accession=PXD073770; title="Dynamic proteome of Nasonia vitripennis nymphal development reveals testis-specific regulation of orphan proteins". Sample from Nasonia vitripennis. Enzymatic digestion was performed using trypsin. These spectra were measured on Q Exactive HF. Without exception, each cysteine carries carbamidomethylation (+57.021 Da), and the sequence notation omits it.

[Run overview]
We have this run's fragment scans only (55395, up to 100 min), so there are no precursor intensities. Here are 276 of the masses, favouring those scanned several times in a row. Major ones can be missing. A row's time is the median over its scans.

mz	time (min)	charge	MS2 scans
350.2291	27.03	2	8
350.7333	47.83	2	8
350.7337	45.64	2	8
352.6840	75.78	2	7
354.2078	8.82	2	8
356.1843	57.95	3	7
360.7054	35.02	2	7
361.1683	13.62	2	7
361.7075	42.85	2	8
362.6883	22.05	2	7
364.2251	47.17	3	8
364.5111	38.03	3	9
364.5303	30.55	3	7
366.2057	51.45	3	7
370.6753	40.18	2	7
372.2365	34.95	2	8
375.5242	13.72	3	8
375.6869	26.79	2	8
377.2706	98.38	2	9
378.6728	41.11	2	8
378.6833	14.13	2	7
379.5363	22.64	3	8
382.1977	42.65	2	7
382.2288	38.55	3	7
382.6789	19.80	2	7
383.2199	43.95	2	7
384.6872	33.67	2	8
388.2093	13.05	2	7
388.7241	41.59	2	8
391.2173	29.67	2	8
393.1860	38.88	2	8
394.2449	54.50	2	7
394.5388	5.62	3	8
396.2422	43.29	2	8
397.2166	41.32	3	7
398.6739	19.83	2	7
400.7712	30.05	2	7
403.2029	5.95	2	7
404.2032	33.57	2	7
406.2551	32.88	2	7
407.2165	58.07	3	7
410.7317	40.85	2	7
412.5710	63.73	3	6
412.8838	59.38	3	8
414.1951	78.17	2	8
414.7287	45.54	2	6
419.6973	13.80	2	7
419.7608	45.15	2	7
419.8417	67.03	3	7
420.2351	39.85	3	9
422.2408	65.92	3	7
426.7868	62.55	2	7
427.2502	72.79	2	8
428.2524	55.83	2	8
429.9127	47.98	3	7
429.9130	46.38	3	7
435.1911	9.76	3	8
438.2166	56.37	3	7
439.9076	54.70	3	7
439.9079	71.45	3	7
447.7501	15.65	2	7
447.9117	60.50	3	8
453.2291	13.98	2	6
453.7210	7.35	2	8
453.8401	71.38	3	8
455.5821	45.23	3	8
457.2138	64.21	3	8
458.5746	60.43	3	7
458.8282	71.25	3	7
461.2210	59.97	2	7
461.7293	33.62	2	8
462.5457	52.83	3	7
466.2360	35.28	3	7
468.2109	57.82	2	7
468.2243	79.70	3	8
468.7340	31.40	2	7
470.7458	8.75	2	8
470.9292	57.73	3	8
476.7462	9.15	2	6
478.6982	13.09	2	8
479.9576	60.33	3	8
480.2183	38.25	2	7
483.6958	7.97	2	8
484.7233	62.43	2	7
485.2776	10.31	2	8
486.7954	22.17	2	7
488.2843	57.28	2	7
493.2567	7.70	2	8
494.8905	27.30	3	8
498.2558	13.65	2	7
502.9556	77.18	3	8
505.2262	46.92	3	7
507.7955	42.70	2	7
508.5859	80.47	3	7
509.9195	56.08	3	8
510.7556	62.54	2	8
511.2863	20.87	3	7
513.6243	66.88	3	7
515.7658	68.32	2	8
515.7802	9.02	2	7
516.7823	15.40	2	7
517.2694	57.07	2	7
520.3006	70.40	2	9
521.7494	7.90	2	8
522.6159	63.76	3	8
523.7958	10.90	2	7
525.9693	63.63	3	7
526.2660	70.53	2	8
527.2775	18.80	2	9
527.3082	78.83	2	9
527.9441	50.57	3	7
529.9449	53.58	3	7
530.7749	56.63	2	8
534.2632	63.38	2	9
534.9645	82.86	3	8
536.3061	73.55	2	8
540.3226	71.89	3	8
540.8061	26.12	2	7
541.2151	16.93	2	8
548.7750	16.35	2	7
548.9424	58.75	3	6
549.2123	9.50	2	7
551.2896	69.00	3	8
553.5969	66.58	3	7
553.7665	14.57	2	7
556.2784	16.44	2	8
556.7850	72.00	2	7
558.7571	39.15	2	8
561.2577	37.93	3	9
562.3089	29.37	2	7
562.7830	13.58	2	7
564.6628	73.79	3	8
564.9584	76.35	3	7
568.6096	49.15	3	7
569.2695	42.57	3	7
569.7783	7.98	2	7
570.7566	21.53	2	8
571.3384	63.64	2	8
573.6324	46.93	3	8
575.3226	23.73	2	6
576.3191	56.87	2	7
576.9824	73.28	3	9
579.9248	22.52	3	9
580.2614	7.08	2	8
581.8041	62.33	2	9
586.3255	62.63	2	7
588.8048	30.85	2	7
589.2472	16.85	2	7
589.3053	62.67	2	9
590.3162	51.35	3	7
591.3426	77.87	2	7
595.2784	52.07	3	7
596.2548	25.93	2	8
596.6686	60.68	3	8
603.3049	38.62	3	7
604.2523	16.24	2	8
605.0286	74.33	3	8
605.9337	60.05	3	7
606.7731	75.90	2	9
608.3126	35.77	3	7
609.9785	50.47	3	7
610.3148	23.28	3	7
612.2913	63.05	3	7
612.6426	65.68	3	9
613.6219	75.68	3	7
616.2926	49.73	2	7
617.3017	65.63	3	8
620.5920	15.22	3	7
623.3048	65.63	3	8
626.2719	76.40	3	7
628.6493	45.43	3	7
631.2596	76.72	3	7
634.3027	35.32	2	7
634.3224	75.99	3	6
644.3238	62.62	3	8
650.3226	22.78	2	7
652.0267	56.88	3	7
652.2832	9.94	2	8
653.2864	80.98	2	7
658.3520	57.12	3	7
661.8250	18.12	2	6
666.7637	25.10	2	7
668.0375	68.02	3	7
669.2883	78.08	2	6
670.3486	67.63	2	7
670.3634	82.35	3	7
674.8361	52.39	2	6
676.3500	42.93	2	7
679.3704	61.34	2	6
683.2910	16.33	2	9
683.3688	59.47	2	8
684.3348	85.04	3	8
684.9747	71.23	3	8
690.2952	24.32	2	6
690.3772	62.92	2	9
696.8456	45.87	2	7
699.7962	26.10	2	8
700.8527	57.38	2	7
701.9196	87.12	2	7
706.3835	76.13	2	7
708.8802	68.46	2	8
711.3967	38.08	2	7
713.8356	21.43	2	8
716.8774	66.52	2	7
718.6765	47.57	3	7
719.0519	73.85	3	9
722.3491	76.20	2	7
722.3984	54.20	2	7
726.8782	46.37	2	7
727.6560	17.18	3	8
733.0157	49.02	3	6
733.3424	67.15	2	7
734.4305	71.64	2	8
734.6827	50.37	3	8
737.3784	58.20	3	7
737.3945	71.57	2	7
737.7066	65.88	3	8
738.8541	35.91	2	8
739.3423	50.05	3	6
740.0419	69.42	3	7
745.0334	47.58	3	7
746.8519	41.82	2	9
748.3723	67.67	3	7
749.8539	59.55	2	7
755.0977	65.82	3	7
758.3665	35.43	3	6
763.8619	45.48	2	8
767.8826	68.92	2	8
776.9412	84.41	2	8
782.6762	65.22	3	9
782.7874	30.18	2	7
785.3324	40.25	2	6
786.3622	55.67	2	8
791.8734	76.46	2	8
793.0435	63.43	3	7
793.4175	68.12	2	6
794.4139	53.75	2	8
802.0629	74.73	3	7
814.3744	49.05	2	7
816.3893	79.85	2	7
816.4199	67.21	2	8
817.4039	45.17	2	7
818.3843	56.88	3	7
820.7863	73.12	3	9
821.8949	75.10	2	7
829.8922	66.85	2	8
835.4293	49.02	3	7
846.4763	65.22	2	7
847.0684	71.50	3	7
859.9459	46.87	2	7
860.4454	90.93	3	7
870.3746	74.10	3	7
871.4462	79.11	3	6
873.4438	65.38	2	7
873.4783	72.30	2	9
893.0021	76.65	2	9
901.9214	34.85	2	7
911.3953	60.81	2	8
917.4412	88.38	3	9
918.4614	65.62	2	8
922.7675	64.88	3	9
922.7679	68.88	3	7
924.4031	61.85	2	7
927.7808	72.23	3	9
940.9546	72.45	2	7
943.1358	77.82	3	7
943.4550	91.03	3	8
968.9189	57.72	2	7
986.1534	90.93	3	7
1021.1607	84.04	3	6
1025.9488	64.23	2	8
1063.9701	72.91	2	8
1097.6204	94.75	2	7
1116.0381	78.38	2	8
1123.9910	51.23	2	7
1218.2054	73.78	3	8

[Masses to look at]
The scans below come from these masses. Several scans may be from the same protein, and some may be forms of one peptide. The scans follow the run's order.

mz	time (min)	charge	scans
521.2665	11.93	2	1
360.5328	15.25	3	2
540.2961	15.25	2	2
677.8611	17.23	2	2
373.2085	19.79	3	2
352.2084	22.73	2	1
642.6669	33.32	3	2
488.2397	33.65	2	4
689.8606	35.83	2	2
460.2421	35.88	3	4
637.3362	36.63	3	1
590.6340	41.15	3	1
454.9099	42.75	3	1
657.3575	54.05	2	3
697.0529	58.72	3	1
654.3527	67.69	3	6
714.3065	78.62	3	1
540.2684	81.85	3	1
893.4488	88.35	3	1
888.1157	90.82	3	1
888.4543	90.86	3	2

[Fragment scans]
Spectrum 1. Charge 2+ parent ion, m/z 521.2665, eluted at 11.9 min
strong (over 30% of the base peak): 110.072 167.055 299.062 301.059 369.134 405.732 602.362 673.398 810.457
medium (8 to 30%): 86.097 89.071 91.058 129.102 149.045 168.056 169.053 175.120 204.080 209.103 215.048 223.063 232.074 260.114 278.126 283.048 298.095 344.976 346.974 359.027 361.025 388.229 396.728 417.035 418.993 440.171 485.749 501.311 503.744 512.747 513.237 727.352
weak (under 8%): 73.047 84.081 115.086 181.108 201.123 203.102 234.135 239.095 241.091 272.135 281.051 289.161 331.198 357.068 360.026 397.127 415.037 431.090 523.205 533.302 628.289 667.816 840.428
Best hit: ACHATIVNR
Probability: 0.99
Fragment matches:
86.097: L/I immonium
110.072: H immonium
175.120: y1
181.108: HA-28 internal
204.080: a2
209.103: HA internal
232.074: b2
272.135: y2-17
289.161: y2
298.095: CH internal
369.134: b3
388.229: y3
396.728: y7-18^2
405.732: y7^2
440.171: b4
485.749: y8^2
501.311: y4
512.747: precursor-17^2
523.205: b5-18
602.362: y5
673.398: y6
810.457: y7

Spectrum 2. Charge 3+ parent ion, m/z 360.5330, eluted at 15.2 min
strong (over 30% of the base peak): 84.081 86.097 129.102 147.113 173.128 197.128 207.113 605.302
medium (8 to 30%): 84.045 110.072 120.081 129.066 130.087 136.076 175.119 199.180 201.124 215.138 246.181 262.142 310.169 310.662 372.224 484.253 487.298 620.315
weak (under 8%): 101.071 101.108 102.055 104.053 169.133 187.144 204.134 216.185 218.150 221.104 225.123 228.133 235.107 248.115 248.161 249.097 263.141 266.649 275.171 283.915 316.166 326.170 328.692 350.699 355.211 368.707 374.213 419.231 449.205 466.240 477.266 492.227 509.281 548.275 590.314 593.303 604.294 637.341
Best hit: EITVQHPAGK
Probability: 0.99
Fragment matches:
84.045: E-18 immonium
84.081: K-17 immonium
86.097: L/I immonium
101.071: Q immonium
101.108: K immonium
102.055: a1
110.072: H immonium
129.102: y1-18
130.087: y1-17
147.113: y1
204.134: y2
215.138: a2
225.123: b2-18
275.171: y3
310.662: y6-17^2
326.170: b3-18
368.707: y7^2
372.224: y4
419.231: y8^2
466.240: TVQH internal
509.281: y5
620.315: y6-17
637.341: y6

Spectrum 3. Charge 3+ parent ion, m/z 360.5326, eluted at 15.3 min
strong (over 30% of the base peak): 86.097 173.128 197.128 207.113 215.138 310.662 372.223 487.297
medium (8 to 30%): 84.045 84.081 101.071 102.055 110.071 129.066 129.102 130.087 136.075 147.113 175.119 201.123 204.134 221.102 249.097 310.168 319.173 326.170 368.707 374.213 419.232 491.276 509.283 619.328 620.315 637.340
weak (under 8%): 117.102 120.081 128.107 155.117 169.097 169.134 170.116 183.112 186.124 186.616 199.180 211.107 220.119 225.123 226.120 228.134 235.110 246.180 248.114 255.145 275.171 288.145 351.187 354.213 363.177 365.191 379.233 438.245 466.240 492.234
Same precursor as scan 2 and at about the same time. The peaks in common include scan 2's y1, y2, y3, y4, y5, y6, y7^2 and y8^2.
Best hit: EITVQHPAGK
Probability: 0.99
Fragment matches:
84.045: E-18 immonium
84.081: K-17 immonium
86.097: L/I immonium
101.071: Q immonium
102.055: a1
110.071: H immonium
129.102: y1-18
130.087: y1-17
147.113: y1
186.124: y2-18
186.616: y4^2
204.134: y2
215.138: a2
225.123: b2-18
226.120: PAG internal
255.145: y5^2
275.171: y3
310.662: y6-17^2
319.173: y6^2
326.170: b3-18
354.213: y4-18
363.177: QHP internal
365.191: VQH internal
368.707: y7^2
372.223: y4
419.232: y8^2
466.240: TVQH internal
509.283: y5
620.315: y6-17
637.340: y6

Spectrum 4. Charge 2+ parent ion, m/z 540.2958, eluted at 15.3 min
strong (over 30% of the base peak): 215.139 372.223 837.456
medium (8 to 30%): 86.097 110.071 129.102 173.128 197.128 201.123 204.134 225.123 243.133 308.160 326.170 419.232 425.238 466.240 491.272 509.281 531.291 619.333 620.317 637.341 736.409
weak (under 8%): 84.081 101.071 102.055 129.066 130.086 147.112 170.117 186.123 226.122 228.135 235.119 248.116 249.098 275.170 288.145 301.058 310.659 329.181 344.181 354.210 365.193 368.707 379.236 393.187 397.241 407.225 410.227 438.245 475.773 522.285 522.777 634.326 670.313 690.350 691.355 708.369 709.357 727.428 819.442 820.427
Same neutral mass as scan 2, in a different charge state and at about the same time. The peaks in common include that scan's y1, y2, y3, y4, y5, y6, y7^2 and y8^2.
Best hit: EITVQHPAGK
Probability: 0.99
Fragment matches:
84.081: K-17 immonium
86.097: L/I immonium
101.071: Q immonium
102.055: a1
110.071: H immonium
129.066: AG internal
129.102: y1-18
130.086: y1-17
147.112: y1
173.128: TV-28 internal
186.123: y2-18
201.123: TV internal
204.134: y2
215.139: a2
225.123: b2-18
228.135: VQ internal
235.119: HP internal
243.133: b2
275.170: y3
310.659: y6-17^2
326.170: b3-18
329.181: TVQ internal
344.181: b3
354.210: y4-18
365.193: VQH internal
368.707: y7^2
372.223: y4
410.227: y8-18^2
419.232: y8^2
425.238: b4-18
466.240: TVQH internal
475.773: y9^2
509.281: y5
531.291: precursor-18^2
620.317: y6-17
637.341: y6
690.350: b6-18
708.369: b6
736.409: y7
819.442: y8-18
820.427: y8-17
837.456: y8

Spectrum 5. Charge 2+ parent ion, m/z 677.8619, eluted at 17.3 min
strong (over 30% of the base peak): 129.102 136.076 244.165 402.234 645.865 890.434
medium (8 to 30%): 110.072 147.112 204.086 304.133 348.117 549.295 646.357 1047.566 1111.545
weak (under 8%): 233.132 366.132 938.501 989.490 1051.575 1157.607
Best hit: GVM(ox)LNKDVTHPK
Probability: 0.90
Fragment matches:
110.072: H immonium
129.102: a2
147.112: y1
244.165: y2
304.133: b3
938.501: y8
1051.575: y9
1111.545: b10

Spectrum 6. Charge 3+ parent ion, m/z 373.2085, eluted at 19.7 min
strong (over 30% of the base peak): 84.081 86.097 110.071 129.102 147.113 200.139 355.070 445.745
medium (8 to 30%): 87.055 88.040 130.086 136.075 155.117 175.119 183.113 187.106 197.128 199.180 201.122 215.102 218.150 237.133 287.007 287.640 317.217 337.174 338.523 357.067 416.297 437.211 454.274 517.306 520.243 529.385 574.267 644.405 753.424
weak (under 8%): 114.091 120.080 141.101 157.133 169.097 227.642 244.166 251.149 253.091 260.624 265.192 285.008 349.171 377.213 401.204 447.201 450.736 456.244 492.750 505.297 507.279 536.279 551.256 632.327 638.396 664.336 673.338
Best hit: NIHDALHVAK
Probability: 0.99
Fragment matches:
84.081: K-17 immonium
86.097: L/I immonium
87.055: a1
88.040: D immonium
110.071: H immonium
129.102: y1-18
130.086: y1-17
147.113: y1
200.139: a2
201.122: y2-17
218.150: y2
227.642: y4^2
237.133: HV internal
251.149: IH internal
253.091: HD internal
317.217: y3
377.213: y7^2
401.204: b7^2
437.211: IHDA internal
445.745: y8^2
450.736: b8^2
454.274: y4
551.256: b5
638.396: y6
664.336: b6
753.424: y7

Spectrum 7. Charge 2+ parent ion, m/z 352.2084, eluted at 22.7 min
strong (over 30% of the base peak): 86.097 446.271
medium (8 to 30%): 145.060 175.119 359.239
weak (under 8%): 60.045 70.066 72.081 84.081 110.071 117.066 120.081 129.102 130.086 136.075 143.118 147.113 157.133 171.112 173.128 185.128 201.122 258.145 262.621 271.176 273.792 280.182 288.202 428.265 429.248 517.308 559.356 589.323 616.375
Best hit: SGISAIR
Probability: 0.99
Fragment matches:
60.045: a1
86.097: L/I immonium
117.066: a2
143.118: GI-28 internal
145.060: b2
157.133: AI-28 internal
171.112: GI internal
173.128: IS-28 internal
175.119: y1
185.128: AI internal
201.122: IS internal
258.145: b3
271.176: y2-17
280.182: y5^2
288.202: y2
359.239: y3
428.265: y4-18
429.248: y4-17
446.271: y4
559.356: y5
616.375: y6

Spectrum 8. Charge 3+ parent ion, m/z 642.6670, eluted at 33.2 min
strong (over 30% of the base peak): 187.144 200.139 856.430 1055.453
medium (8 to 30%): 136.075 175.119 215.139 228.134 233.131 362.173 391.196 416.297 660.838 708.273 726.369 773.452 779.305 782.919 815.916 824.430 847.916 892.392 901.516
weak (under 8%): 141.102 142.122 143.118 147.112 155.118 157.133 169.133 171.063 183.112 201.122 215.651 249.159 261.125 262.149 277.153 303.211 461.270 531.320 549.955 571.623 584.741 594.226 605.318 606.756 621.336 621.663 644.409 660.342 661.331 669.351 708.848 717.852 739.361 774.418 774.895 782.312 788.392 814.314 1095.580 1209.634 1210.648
Best hit: TIM(ox)LNQNGHQEIDIKR
Probability: 0.99
Fragment matches:
175.119: y1
187.144: a2
200.139: y3-17^2
215.139: b2
228.134: LN internal
233.131: IM(ox)-28 internal
261.125: IM(ox) internal
303.211: y2
362.173: b3
416.297: y3
531.320: y4
605.318: y10^2
621.336: precursor-64^3
644.409: y5
660.342: y11-18^2
660.838: y11-17^2
669.351: y11^2
717.852: y12-17^2
726.369: y12^2
773.452: y6
782.919: y13^2
824.430: y14-64^2
847.916: y14-17^2
856.430: y14^2
901.516: y7
1095.580: y9
1209.634: y10
1210.648: y10+i

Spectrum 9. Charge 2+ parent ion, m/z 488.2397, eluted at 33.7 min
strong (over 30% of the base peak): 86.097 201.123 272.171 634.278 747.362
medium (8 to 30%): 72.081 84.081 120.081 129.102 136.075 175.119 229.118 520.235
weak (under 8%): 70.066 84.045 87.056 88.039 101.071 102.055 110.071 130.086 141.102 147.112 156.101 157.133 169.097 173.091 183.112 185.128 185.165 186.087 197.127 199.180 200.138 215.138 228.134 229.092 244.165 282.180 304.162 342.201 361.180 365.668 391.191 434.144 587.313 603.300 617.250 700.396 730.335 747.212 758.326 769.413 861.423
Best hit: DILNESER
Probability: 0.99
Fragment matches:
84.045: E-18 immonium
86.097: L/I immonium
87.056: N immonium
88.039: a1
102.055: E immonium
175.119: y1
200.138: LN-28 internal
201.123: a2
228.134: LN internal
229.118: b2
304.162: y2
342.201: b3
365.668: y6-17^2
391.191: y3
520.235: y4
617.250: y5-17
634.278: y5
730.335: y6-17
747.362: y6

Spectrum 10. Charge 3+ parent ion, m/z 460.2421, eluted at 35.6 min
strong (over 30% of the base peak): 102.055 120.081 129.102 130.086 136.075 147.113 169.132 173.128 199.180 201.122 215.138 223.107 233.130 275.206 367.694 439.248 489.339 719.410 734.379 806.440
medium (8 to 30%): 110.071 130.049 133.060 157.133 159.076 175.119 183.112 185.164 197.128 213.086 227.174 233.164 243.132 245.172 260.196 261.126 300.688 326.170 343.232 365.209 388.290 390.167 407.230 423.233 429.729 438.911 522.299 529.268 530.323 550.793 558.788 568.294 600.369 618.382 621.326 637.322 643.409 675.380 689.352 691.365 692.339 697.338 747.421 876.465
Best hit: M(ox)LELEEETIKK
Probability: 0.99
Fragment matches:
102.055: E immonium
129.102: y1-18
130.086: y1-17
147.113: y1
197.128: b2-64
233.130: a2
245.172: y4^2
261.126: b2
275.206: y2
300.688: y5-18^2
326.170: b3-64
343.232: TIK internal
365.209: y6-18^2
388.290: y3
390.167: b3
429.729: y7-18^2
438.911: precursor-64^3
489.339: y4
550.793: y9-18^2
568.294: b5-64
600.369: y5-18
618.382: y5
697.338: b6-64
747.421: y6
876.465: y7

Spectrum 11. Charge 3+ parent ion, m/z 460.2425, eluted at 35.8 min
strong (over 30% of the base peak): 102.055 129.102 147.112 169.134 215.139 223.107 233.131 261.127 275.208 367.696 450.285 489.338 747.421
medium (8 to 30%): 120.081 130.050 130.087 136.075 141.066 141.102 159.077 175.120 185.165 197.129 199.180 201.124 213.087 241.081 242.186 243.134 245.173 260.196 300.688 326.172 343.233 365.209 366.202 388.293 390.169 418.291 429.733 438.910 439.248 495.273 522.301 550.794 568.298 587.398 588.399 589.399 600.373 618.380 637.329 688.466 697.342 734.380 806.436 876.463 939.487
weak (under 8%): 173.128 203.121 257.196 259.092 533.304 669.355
The same precursor as scan 10 and at about the same time. Recurring here: that scan's y1, y2, y3, y4, y4^2, y5, y6 and y7.
Best hit: M(ox)LELEEETIKK
Probability: 0.99
Fragment matches:
102.055: E immonium
129.102: y1-18
130.087: y1-17
147.112: y1
197.129: b2-64
233.131: a2
245.173: y4^2
257.196: y2-18
261.127: b2
275.208: y2
300.688: y5-18^2
326.172: b3-64
343.233: TIK internal
365.209: y6-18^2
388.293: y3
390.169: b3
429.733: y7-18^2
438.910: precursor-64^3
439.248: precursor-64^3+i
489.338: y4
495.273: y8^2
550.794: y9-18^2
568.298: b5-64
600.373: y5-18
618.380: y5
697.342: b6-64
747.421: y6
876.463: y7

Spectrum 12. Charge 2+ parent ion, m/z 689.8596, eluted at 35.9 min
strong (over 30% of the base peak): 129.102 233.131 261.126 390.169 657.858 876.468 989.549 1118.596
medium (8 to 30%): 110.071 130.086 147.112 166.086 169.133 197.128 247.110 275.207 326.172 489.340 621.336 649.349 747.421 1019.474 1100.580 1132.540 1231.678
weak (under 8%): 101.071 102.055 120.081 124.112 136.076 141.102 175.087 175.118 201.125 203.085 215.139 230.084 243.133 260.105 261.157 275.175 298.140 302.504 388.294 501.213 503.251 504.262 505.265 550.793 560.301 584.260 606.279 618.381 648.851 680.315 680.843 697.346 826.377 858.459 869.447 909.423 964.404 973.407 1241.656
The same neutral mass as scan 10, at another charge and at about the same time. Recurring here: that scan's b3, y1, y2, y3, y4, y5, y6 and y7.
Best hit: M(ox)LELEEETIKK
Probability: 0.99
Fragment matches:
102.055: E immonium
129.102: y1-18
130.086: y1-17
147.112: y1
197.128: b2-64
215.139: TI internal
233.131: a2
243.133: LE internal
261.126: b2
275.207: y2
326.172: b3-64
388.294: y3
390.169: b3
489.340: y4
503.251: b4
550.793: y9-18^2
618.381: y5
657.858: precursor-64^2
747.421: y6
826.377: b7-64
858.459: y7-18
876.468: y7
973.407: b8-18
989.549: y8
1100.580: y9-18
1118.596: y9
1231.678: y10

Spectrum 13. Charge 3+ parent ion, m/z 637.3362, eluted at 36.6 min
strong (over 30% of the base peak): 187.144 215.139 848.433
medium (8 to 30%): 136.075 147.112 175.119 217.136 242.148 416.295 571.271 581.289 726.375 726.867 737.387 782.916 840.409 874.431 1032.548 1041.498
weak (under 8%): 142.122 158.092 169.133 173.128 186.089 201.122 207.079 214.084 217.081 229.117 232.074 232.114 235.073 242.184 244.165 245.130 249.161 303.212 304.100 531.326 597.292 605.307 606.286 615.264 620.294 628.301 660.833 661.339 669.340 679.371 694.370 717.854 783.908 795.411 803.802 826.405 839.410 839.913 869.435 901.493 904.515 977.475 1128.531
Compared with scan 8, the neutral mass is about 15.99 Da lighter. Recurring here: scan 8's b2, y1, y2, y3, y4, y11^2, y12^2 and y13^2. Shifted by that mass, divided by the ion's charge: scan 8's y14^2 to 848.433.
Best hit: TIMLNQNGHQEIDIKR
Probability: 0.99
Fragment matches:
158.092: y1-17
175.119: y1
187.144: a2
201.122: ID-28 internal
215.139: b2
217.136: IM-28 internal
229.117: ID internal
242.184: IK internal
245.130: IM internal
303.212: y2
416.295: y3
531.326: y4
660.833: y11-17^2
661.339: y11-17^2+i
669.340: y11^2
717.854: y12-17^2
726.375: y12^2
782.916: y13^2
839.913: y14-17^2
840.409: y14-17^2+i
848.433: y14^2
901.493: y7

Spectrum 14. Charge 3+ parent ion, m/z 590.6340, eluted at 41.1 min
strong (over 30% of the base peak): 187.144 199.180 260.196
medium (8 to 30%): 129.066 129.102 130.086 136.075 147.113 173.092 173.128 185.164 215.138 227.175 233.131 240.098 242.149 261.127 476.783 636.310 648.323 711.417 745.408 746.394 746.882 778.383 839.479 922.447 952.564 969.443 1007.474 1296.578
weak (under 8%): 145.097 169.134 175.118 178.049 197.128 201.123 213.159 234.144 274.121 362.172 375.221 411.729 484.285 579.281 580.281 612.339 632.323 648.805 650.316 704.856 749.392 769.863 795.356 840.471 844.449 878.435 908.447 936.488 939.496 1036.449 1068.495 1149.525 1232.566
Against scan 8, the neutral mass is about 156.10 Da lighter. Shared peaks include scan 8's b2 and b3. Shifted by that mass: scan 8's y2 to 147.113 (y1 here), y3 to 260.196 (y2 here), y4 to 375.221 (y3 here), y7 to 745.408 (y6 here), y9 to 939.496 (y8 here).
Best hit: TIM(ox)LNQNGHQEIDIK
Probability: 0.99
Fragment matches:
129.102: y1-18
130.086: y1-17
147.113: y1
187.144: a2
197.128: b2-18
215.138: b2
260.196: y2
362.172: b3
375.221: y3
648.323: y11^2
704.856: y12^2
745.408: y6
769.863: y13-17^2
778.383: y13^2
922.447: y8-17
939.496: y8
1007.474: b9-18

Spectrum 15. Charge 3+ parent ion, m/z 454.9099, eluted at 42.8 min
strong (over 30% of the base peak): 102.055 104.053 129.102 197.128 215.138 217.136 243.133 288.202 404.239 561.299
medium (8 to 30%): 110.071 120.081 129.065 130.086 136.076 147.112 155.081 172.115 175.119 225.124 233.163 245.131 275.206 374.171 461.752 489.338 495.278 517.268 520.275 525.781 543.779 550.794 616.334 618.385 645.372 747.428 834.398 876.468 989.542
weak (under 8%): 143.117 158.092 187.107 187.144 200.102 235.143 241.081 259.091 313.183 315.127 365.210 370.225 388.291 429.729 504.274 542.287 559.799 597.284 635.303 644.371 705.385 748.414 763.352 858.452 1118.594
Relative to scan 10, this peptide measures about 16.00 Da lighter. The peaks in common include scan 10's y1, y2, y3, y4, y5, y6 and y7. Moved by the same mass: scan 10's b2 to 245.131, b3 to 374.171.
Best hit: MLELEEETIKK
Probability: 0.99
Fragment matches:
102.055: E immonium
104.053: M immonium
129.102: y1-18
130.086: y1-17
147.112: y1
217.136: a2
245.131: b2
275.206: y2
365.210: y6-18^2
374.171: b3
388.291: y3
429.729: y7-18^2
489.338: y4
495.278: y8^2
550.794: y9-18^2
559.799: y9^2
616.334: y10^2
618.385: y5
747.428: y6
858.452: y7-18
876.468: y7
989.542: y8
1118.594: y9

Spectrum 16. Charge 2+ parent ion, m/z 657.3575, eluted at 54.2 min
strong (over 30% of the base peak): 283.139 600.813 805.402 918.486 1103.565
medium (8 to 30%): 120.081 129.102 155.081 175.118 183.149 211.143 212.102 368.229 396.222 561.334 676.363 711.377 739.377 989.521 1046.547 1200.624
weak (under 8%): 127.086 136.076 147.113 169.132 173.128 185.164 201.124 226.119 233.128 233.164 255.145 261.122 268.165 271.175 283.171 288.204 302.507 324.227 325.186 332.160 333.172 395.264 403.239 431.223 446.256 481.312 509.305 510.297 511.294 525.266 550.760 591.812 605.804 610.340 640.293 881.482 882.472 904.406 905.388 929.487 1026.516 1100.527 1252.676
Best hit: LPGGAIEDSSVLR
Probability: 0.99
Fragment matches:
127.086: PG-28 internal
155.081: PG internal
175.118: y1
183.149: a2
211.143: b2
212.102: PGG internal
268.165: b3
271.175: y2-17
283.139: PGGA internal
288.204: y2
325.186: b4
368.229: a5
396.222: b5
481.312: a6
509.305: b6
525.266: PGGAIE internal
561.334: y5
591.812: y12-18^2
600.813: y12^2
676.363: y6
805.402: y7
918.486: y8
989.521: y9
1026.516: b11
1046.547: y10
1103.565: y11
1200.624: y12

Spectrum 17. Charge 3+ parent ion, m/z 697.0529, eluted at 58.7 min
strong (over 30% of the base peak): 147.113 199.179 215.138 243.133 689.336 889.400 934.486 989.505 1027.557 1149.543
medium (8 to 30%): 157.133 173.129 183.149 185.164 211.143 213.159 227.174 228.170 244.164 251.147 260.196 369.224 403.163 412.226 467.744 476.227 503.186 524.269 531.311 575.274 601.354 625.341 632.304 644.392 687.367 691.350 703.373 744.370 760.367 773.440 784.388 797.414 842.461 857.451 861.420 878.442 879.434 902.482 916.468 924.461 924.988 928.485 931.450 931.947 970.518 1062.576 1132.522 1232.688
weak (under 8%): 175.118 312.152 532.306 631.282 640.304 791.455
Best hit: KICNDIIAVKPDVVFTEK
Probability: 0.90
Fragment matches:
147.113: y1
312.152: PDV internal
467.744: y8^2
503.186: ICND internal
524.269: y4
631.282: b5
744.370: b6
857.451: b7
916.468: y8-18
924.461: y16^2
928.485: b8
934.486: y8
1027.557: b9
1062.576: y9
1232.688: y11

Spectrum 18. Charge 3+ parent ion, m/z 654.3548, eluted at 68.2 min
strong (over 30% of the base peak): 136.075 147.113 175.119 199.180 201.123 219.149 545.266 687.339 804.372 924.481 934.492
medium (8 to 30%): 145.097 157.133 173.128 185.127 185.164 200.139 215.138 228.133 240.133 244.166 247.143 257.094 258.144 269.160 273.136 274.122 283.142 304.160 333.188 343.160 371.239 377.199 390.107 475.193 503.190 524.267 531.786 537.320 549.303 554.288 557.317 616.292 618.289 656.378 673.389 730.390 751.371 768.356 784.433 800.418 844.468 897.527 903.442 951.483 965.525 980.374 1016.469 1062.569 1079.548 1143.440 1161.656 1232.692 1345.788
Relative to scan 17, the neutral mass is about 128.09 Da lighter. Recurring here: that scan's y1, y4, y8, y9, y11 and y16^2. Moved by the same mass: scan 17's b5 to 503.190 (b4 here).
Best hit: ICNDIIAVKPDVVFTEK
Probability: 0.99
Fragment matches:
147.113: y1
258.144: y2-18
274.122: b2
343.160: NDI internal
377.199: y3
390.107: CND internal
475.193: a4
503.190: b4
524.267: y4
531.786: y9^2
554.288: b10-17^2
673.389: y12^2
844.468: y15^2
924.481: y16^2
934.492: y8
1062.569: y9
1161.656: y10
1232.692: y11
1345.788: y12

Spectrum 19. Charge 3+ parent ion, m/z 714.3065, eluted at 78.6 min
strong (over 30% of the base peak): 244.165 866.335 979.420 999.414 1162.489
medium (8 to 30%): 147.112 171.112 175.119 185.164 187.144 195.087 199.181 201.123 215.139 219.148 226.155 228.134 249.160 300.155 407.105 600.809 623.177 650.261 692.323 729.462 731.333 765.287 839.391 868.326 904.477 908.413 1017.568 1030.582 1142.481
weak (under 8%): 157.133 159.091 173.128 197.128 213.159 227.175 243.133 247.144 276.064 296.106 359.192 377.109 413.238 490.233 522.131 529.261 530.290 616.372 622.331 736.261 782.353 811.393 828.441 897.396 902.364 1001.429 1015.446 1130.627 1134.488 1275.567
Best hit: KIGDDYFCYITDCMDPK
Probability: 0.99
Fragment matches:
147.112: y1
171.112: IG internal
187.144: IT-28 internal
197.128: IT-18 internal
215.139: IT internal
226.155: y2-18
244.165: y2
276.064: DC internal
359.192: y3
377.109: TDC internal
407.105: DCM internal
490.233: y4
522.131: DCMD internal
529.261: b5
650.261: y5
692.323: b6
765.287: y6
811.393: a7
839.391: b7
866.335: y7
979.420: y8
999.414: b8
1134.488: a9
1142.481: y9
1162.489: b9
1275.567: b10

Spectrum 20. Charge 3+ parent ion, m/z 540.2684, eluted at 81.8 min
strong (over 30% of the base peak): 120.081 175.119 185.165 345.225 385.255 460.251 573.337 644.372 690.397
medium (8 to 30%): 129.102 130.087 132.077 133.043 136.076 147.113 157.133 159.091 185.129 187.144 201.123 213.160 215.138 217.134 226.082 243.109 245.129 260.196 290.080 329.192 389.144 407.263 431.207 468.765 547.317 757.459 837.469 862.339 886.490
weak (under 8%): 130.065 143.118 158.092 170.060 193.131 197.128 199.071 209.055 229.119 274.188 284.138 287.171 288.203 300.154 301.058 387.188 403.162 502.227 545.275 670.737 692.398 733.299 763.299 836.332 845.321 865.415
Best hit: WSDLACEIALDAVR
Probability: 0.99
Fragment matches:
133.043: C(cam) immonium
158.092: y1-17
159.091: W immonium
175.119: y1
274.188: y2
287.171: y5^2
300.154: DLA internal
345.225: y3
387.188: SDLA internal
389.144: b3
403.162: CEI internal
460.251: y4
502.227: b4
573.337: y5
644.372: y6
733.299: b6
757.459: y7
862.339: b7
886.490: y8

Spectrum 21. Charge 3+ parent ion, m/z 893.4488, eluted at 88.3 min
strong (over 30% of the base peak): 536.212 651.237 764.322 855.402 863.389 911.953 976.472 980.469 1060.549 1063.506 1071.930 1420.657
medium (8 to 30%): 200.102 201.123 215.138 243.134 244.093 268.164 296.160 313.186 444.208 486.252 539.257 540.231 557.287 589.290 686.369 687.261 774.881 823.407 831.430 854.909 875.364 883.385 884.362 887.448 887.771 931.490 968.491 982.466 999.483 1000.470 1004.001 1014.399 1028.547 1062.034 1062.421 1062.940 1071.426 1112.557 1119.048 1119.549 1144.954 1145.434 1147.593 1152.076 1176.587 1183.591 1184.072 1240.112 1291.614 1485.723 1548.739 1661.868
Best hit: QALEDM(ox)ITVLKEDLSLVLDCNDK
Probability: 0.99
Fragment matches:
200.102: b2
201.123: TV internal
215.138: IT internal
243.134: LE internal
296.160: b3-17
313.186: b3
486.252: LKED internal
536.212: y4
540.231: b5-17
651.237: y5
687.261: b6-17
764.322: y6
774.881: y13^2
863.389: y7
887.448: precursor-18^3
887.771: precursor-17^3
976.472: y8
999.483: b9-18
1000.470: b9-17
1063.506: y9
1112.557: b10-18
1119.048: y19^2
1119.549: y19^2+i
1152.076: b20^2
1176.587: y10
1240.112: y21^2
1291.614: y11
1420.657: y12
1548.739: y13

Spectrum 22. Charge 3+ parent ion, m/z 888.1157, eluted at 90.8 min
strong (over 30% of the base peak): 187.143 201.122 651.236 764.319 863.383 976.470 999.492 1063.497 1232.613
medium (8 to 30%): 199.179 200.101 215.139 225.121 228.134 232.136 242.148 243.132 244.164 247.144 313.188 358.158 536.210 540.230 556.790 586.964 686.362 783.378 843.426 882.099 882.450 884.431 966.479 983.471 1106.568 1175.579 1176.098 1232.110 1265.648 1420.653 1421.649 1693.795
Against scan 21, this peptide measures about 16.00 Da lighter. Shared peaks include scan 21's b3, y4, y5, y6, y7, y8, y9 and y12. Shifted by that mass, divided by the ion's charge: that scan's y21^2 to 1232.110.
Best hit: QALEDMITVLKEDLSLVLDCNDK
Probability: 0.90
Fragment matches:
187.143: IT-28 internal
200.101: b2
201.122: TV internal
215.139: IT internal
225.121: LE-18 internal
243.132: LE internal
313.188: b3
358.158: LED internal
536.210: y4
540.230: b5-17
651.236: y5
686.362: b12^2
764.319: y6
783.378: b7-18
863.383: y7
882.099: precursor-18^3
882.450: precursor-17^3
976.470: y8
983.471: b9-18
1063.497: y9
1175.579: y20^2
1232.110: y21^2
1232.613: y21^2+i
1420.653: y12
1421.649: y12+i

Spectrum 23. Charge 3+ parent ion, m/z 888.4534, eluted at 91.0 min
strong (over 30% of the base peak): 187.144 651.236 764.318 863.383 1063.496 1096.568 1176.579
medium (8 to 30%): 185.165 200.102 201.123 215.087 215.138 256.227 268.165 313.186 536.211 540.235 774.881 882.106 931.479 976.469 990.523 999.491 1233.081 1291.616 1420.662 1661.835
Best hit: QALEDMITVLKEDLSLVLDCNDK via the M+1 peak
Probability: 0.99
Fragment matches:
187.144: IT-28 internal
200.102: b2
201.123: TV internal
215.138: IT internal
313.186: b3
536.211: y4
540.235: b5-17
651.236: y5
764.318: y6
774.881: y13^2
863.383: y7
882.106: precursor-18^3
931.479: y16^2
976.469: y8
1063.496: y9
1096.568: b10-18
1176.579: y10
1291.616: y11
1420.662: y12
1661.835: y14

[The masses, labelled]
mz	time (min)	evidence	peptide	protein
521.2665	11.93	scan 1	ACHATIVNR	T-complex protein 1 subunit gamma (A0A7M6UMW5)
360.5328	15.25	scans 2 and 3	EITVQHPAGK	T-complex protein 1 subunit gamma (A0A7M6UMW5)
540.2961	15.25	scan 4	EITVQHPAGK	T-complex protein 1 subunit gamma (A0A7M6UMW5)
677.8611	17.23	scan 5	GVM(ox)LNKDVTHPK	T-complex protein 1 subunit gamma (A0A7M6UMW5)
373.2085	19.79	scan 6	NIHDALHVAK	T-complex protein 1 subunit gamma (A0A7M6UMW5)
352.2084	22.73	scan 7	SGISAIR	T-complex protein 1 subunit gamma (A0A7M6UMW5)
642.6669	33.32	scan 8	TIM(ox)LNQNGHQEIDIKR	T-complex protein 1 subunit gamma (A0A7M6UMW5)
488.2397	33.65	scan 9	DILNESER	T-complex protein 1 subunit gamma (A0A7M6UMW5)
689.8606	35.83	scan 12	M(ox)LELEEETIKK	T-complex protein 1 subunit gamma (A0A7M6UMW5)
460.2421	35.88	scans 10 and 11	M(ox)LELEEETIKK	T-complex protein 1 subunit gamma (A0A7M6UMW5)
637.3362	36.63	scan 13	TIMLNQNGHQEIDIKR	T-complex protein 1 subunit gamma (A0A7M6UMW5)
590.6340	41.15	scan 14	TIM(ox)LNQNGHQEIDIK	T-complex protein 1 subunit gamma (A0A7M6UMW5)
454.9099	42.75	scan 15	MLELEEETIKK	T-complex protein 1 subunit gamma (A0A7M6UMW5)
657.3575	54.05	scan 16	LPGGAIEDSSVLR	T-complex protein 1 subunit gamma (A0A7M6UMW5)
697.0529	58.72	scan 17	KICNDIIAVKPDVVFTEK	T-complex protein 1 subunit gamma (A0A7M6UMW5)
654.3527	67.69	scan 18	ICNDIIAVKPDVVFTEK	T-complex protein 1 subunit gamma (A0A7M6UMW5)
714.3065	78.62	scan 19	KIGDDYFCYITDCMDPK	T-complex protein 1 subunit gamma (A0A7M6UMW5)
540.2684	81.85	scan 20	WSDLACEIALDAVR	T-complex protein 1 subunit gamma (A0A7M6UMW5)
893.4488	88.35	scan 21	QALEDM(ox)ITVLKEDLSLVLDCNDK	T-complex protein 1 subunit gamma (A0A7M6UMW5)
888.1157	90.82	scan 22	QALEDMITVLKEDLSLVLDCNDK	T-complex protein 1 subunit gamma (A0A7M6UMW5)
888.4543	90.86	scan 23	QALEDMITVLKEDLSLVLDCNDK via the M+1 peak	T-complex protein 1 subunit gamma (A0A7M6UMW5)

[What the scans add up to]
- Scans 1, 2, 3, 4, 5, 6, 7, 8, 9, 10, 11, 12, 13, 14, 15, 16, 17, 18, 19, 20, 21, 22 and 23: 15 peptides of T-complex protein 1 subunit gamma (A0A7M6UMW5). These scans cover residues 71-80, 130-152, 171-200, 207-231, 270-297, 310-316, 329-337, 357-373 and 385-402 of its 550 residues.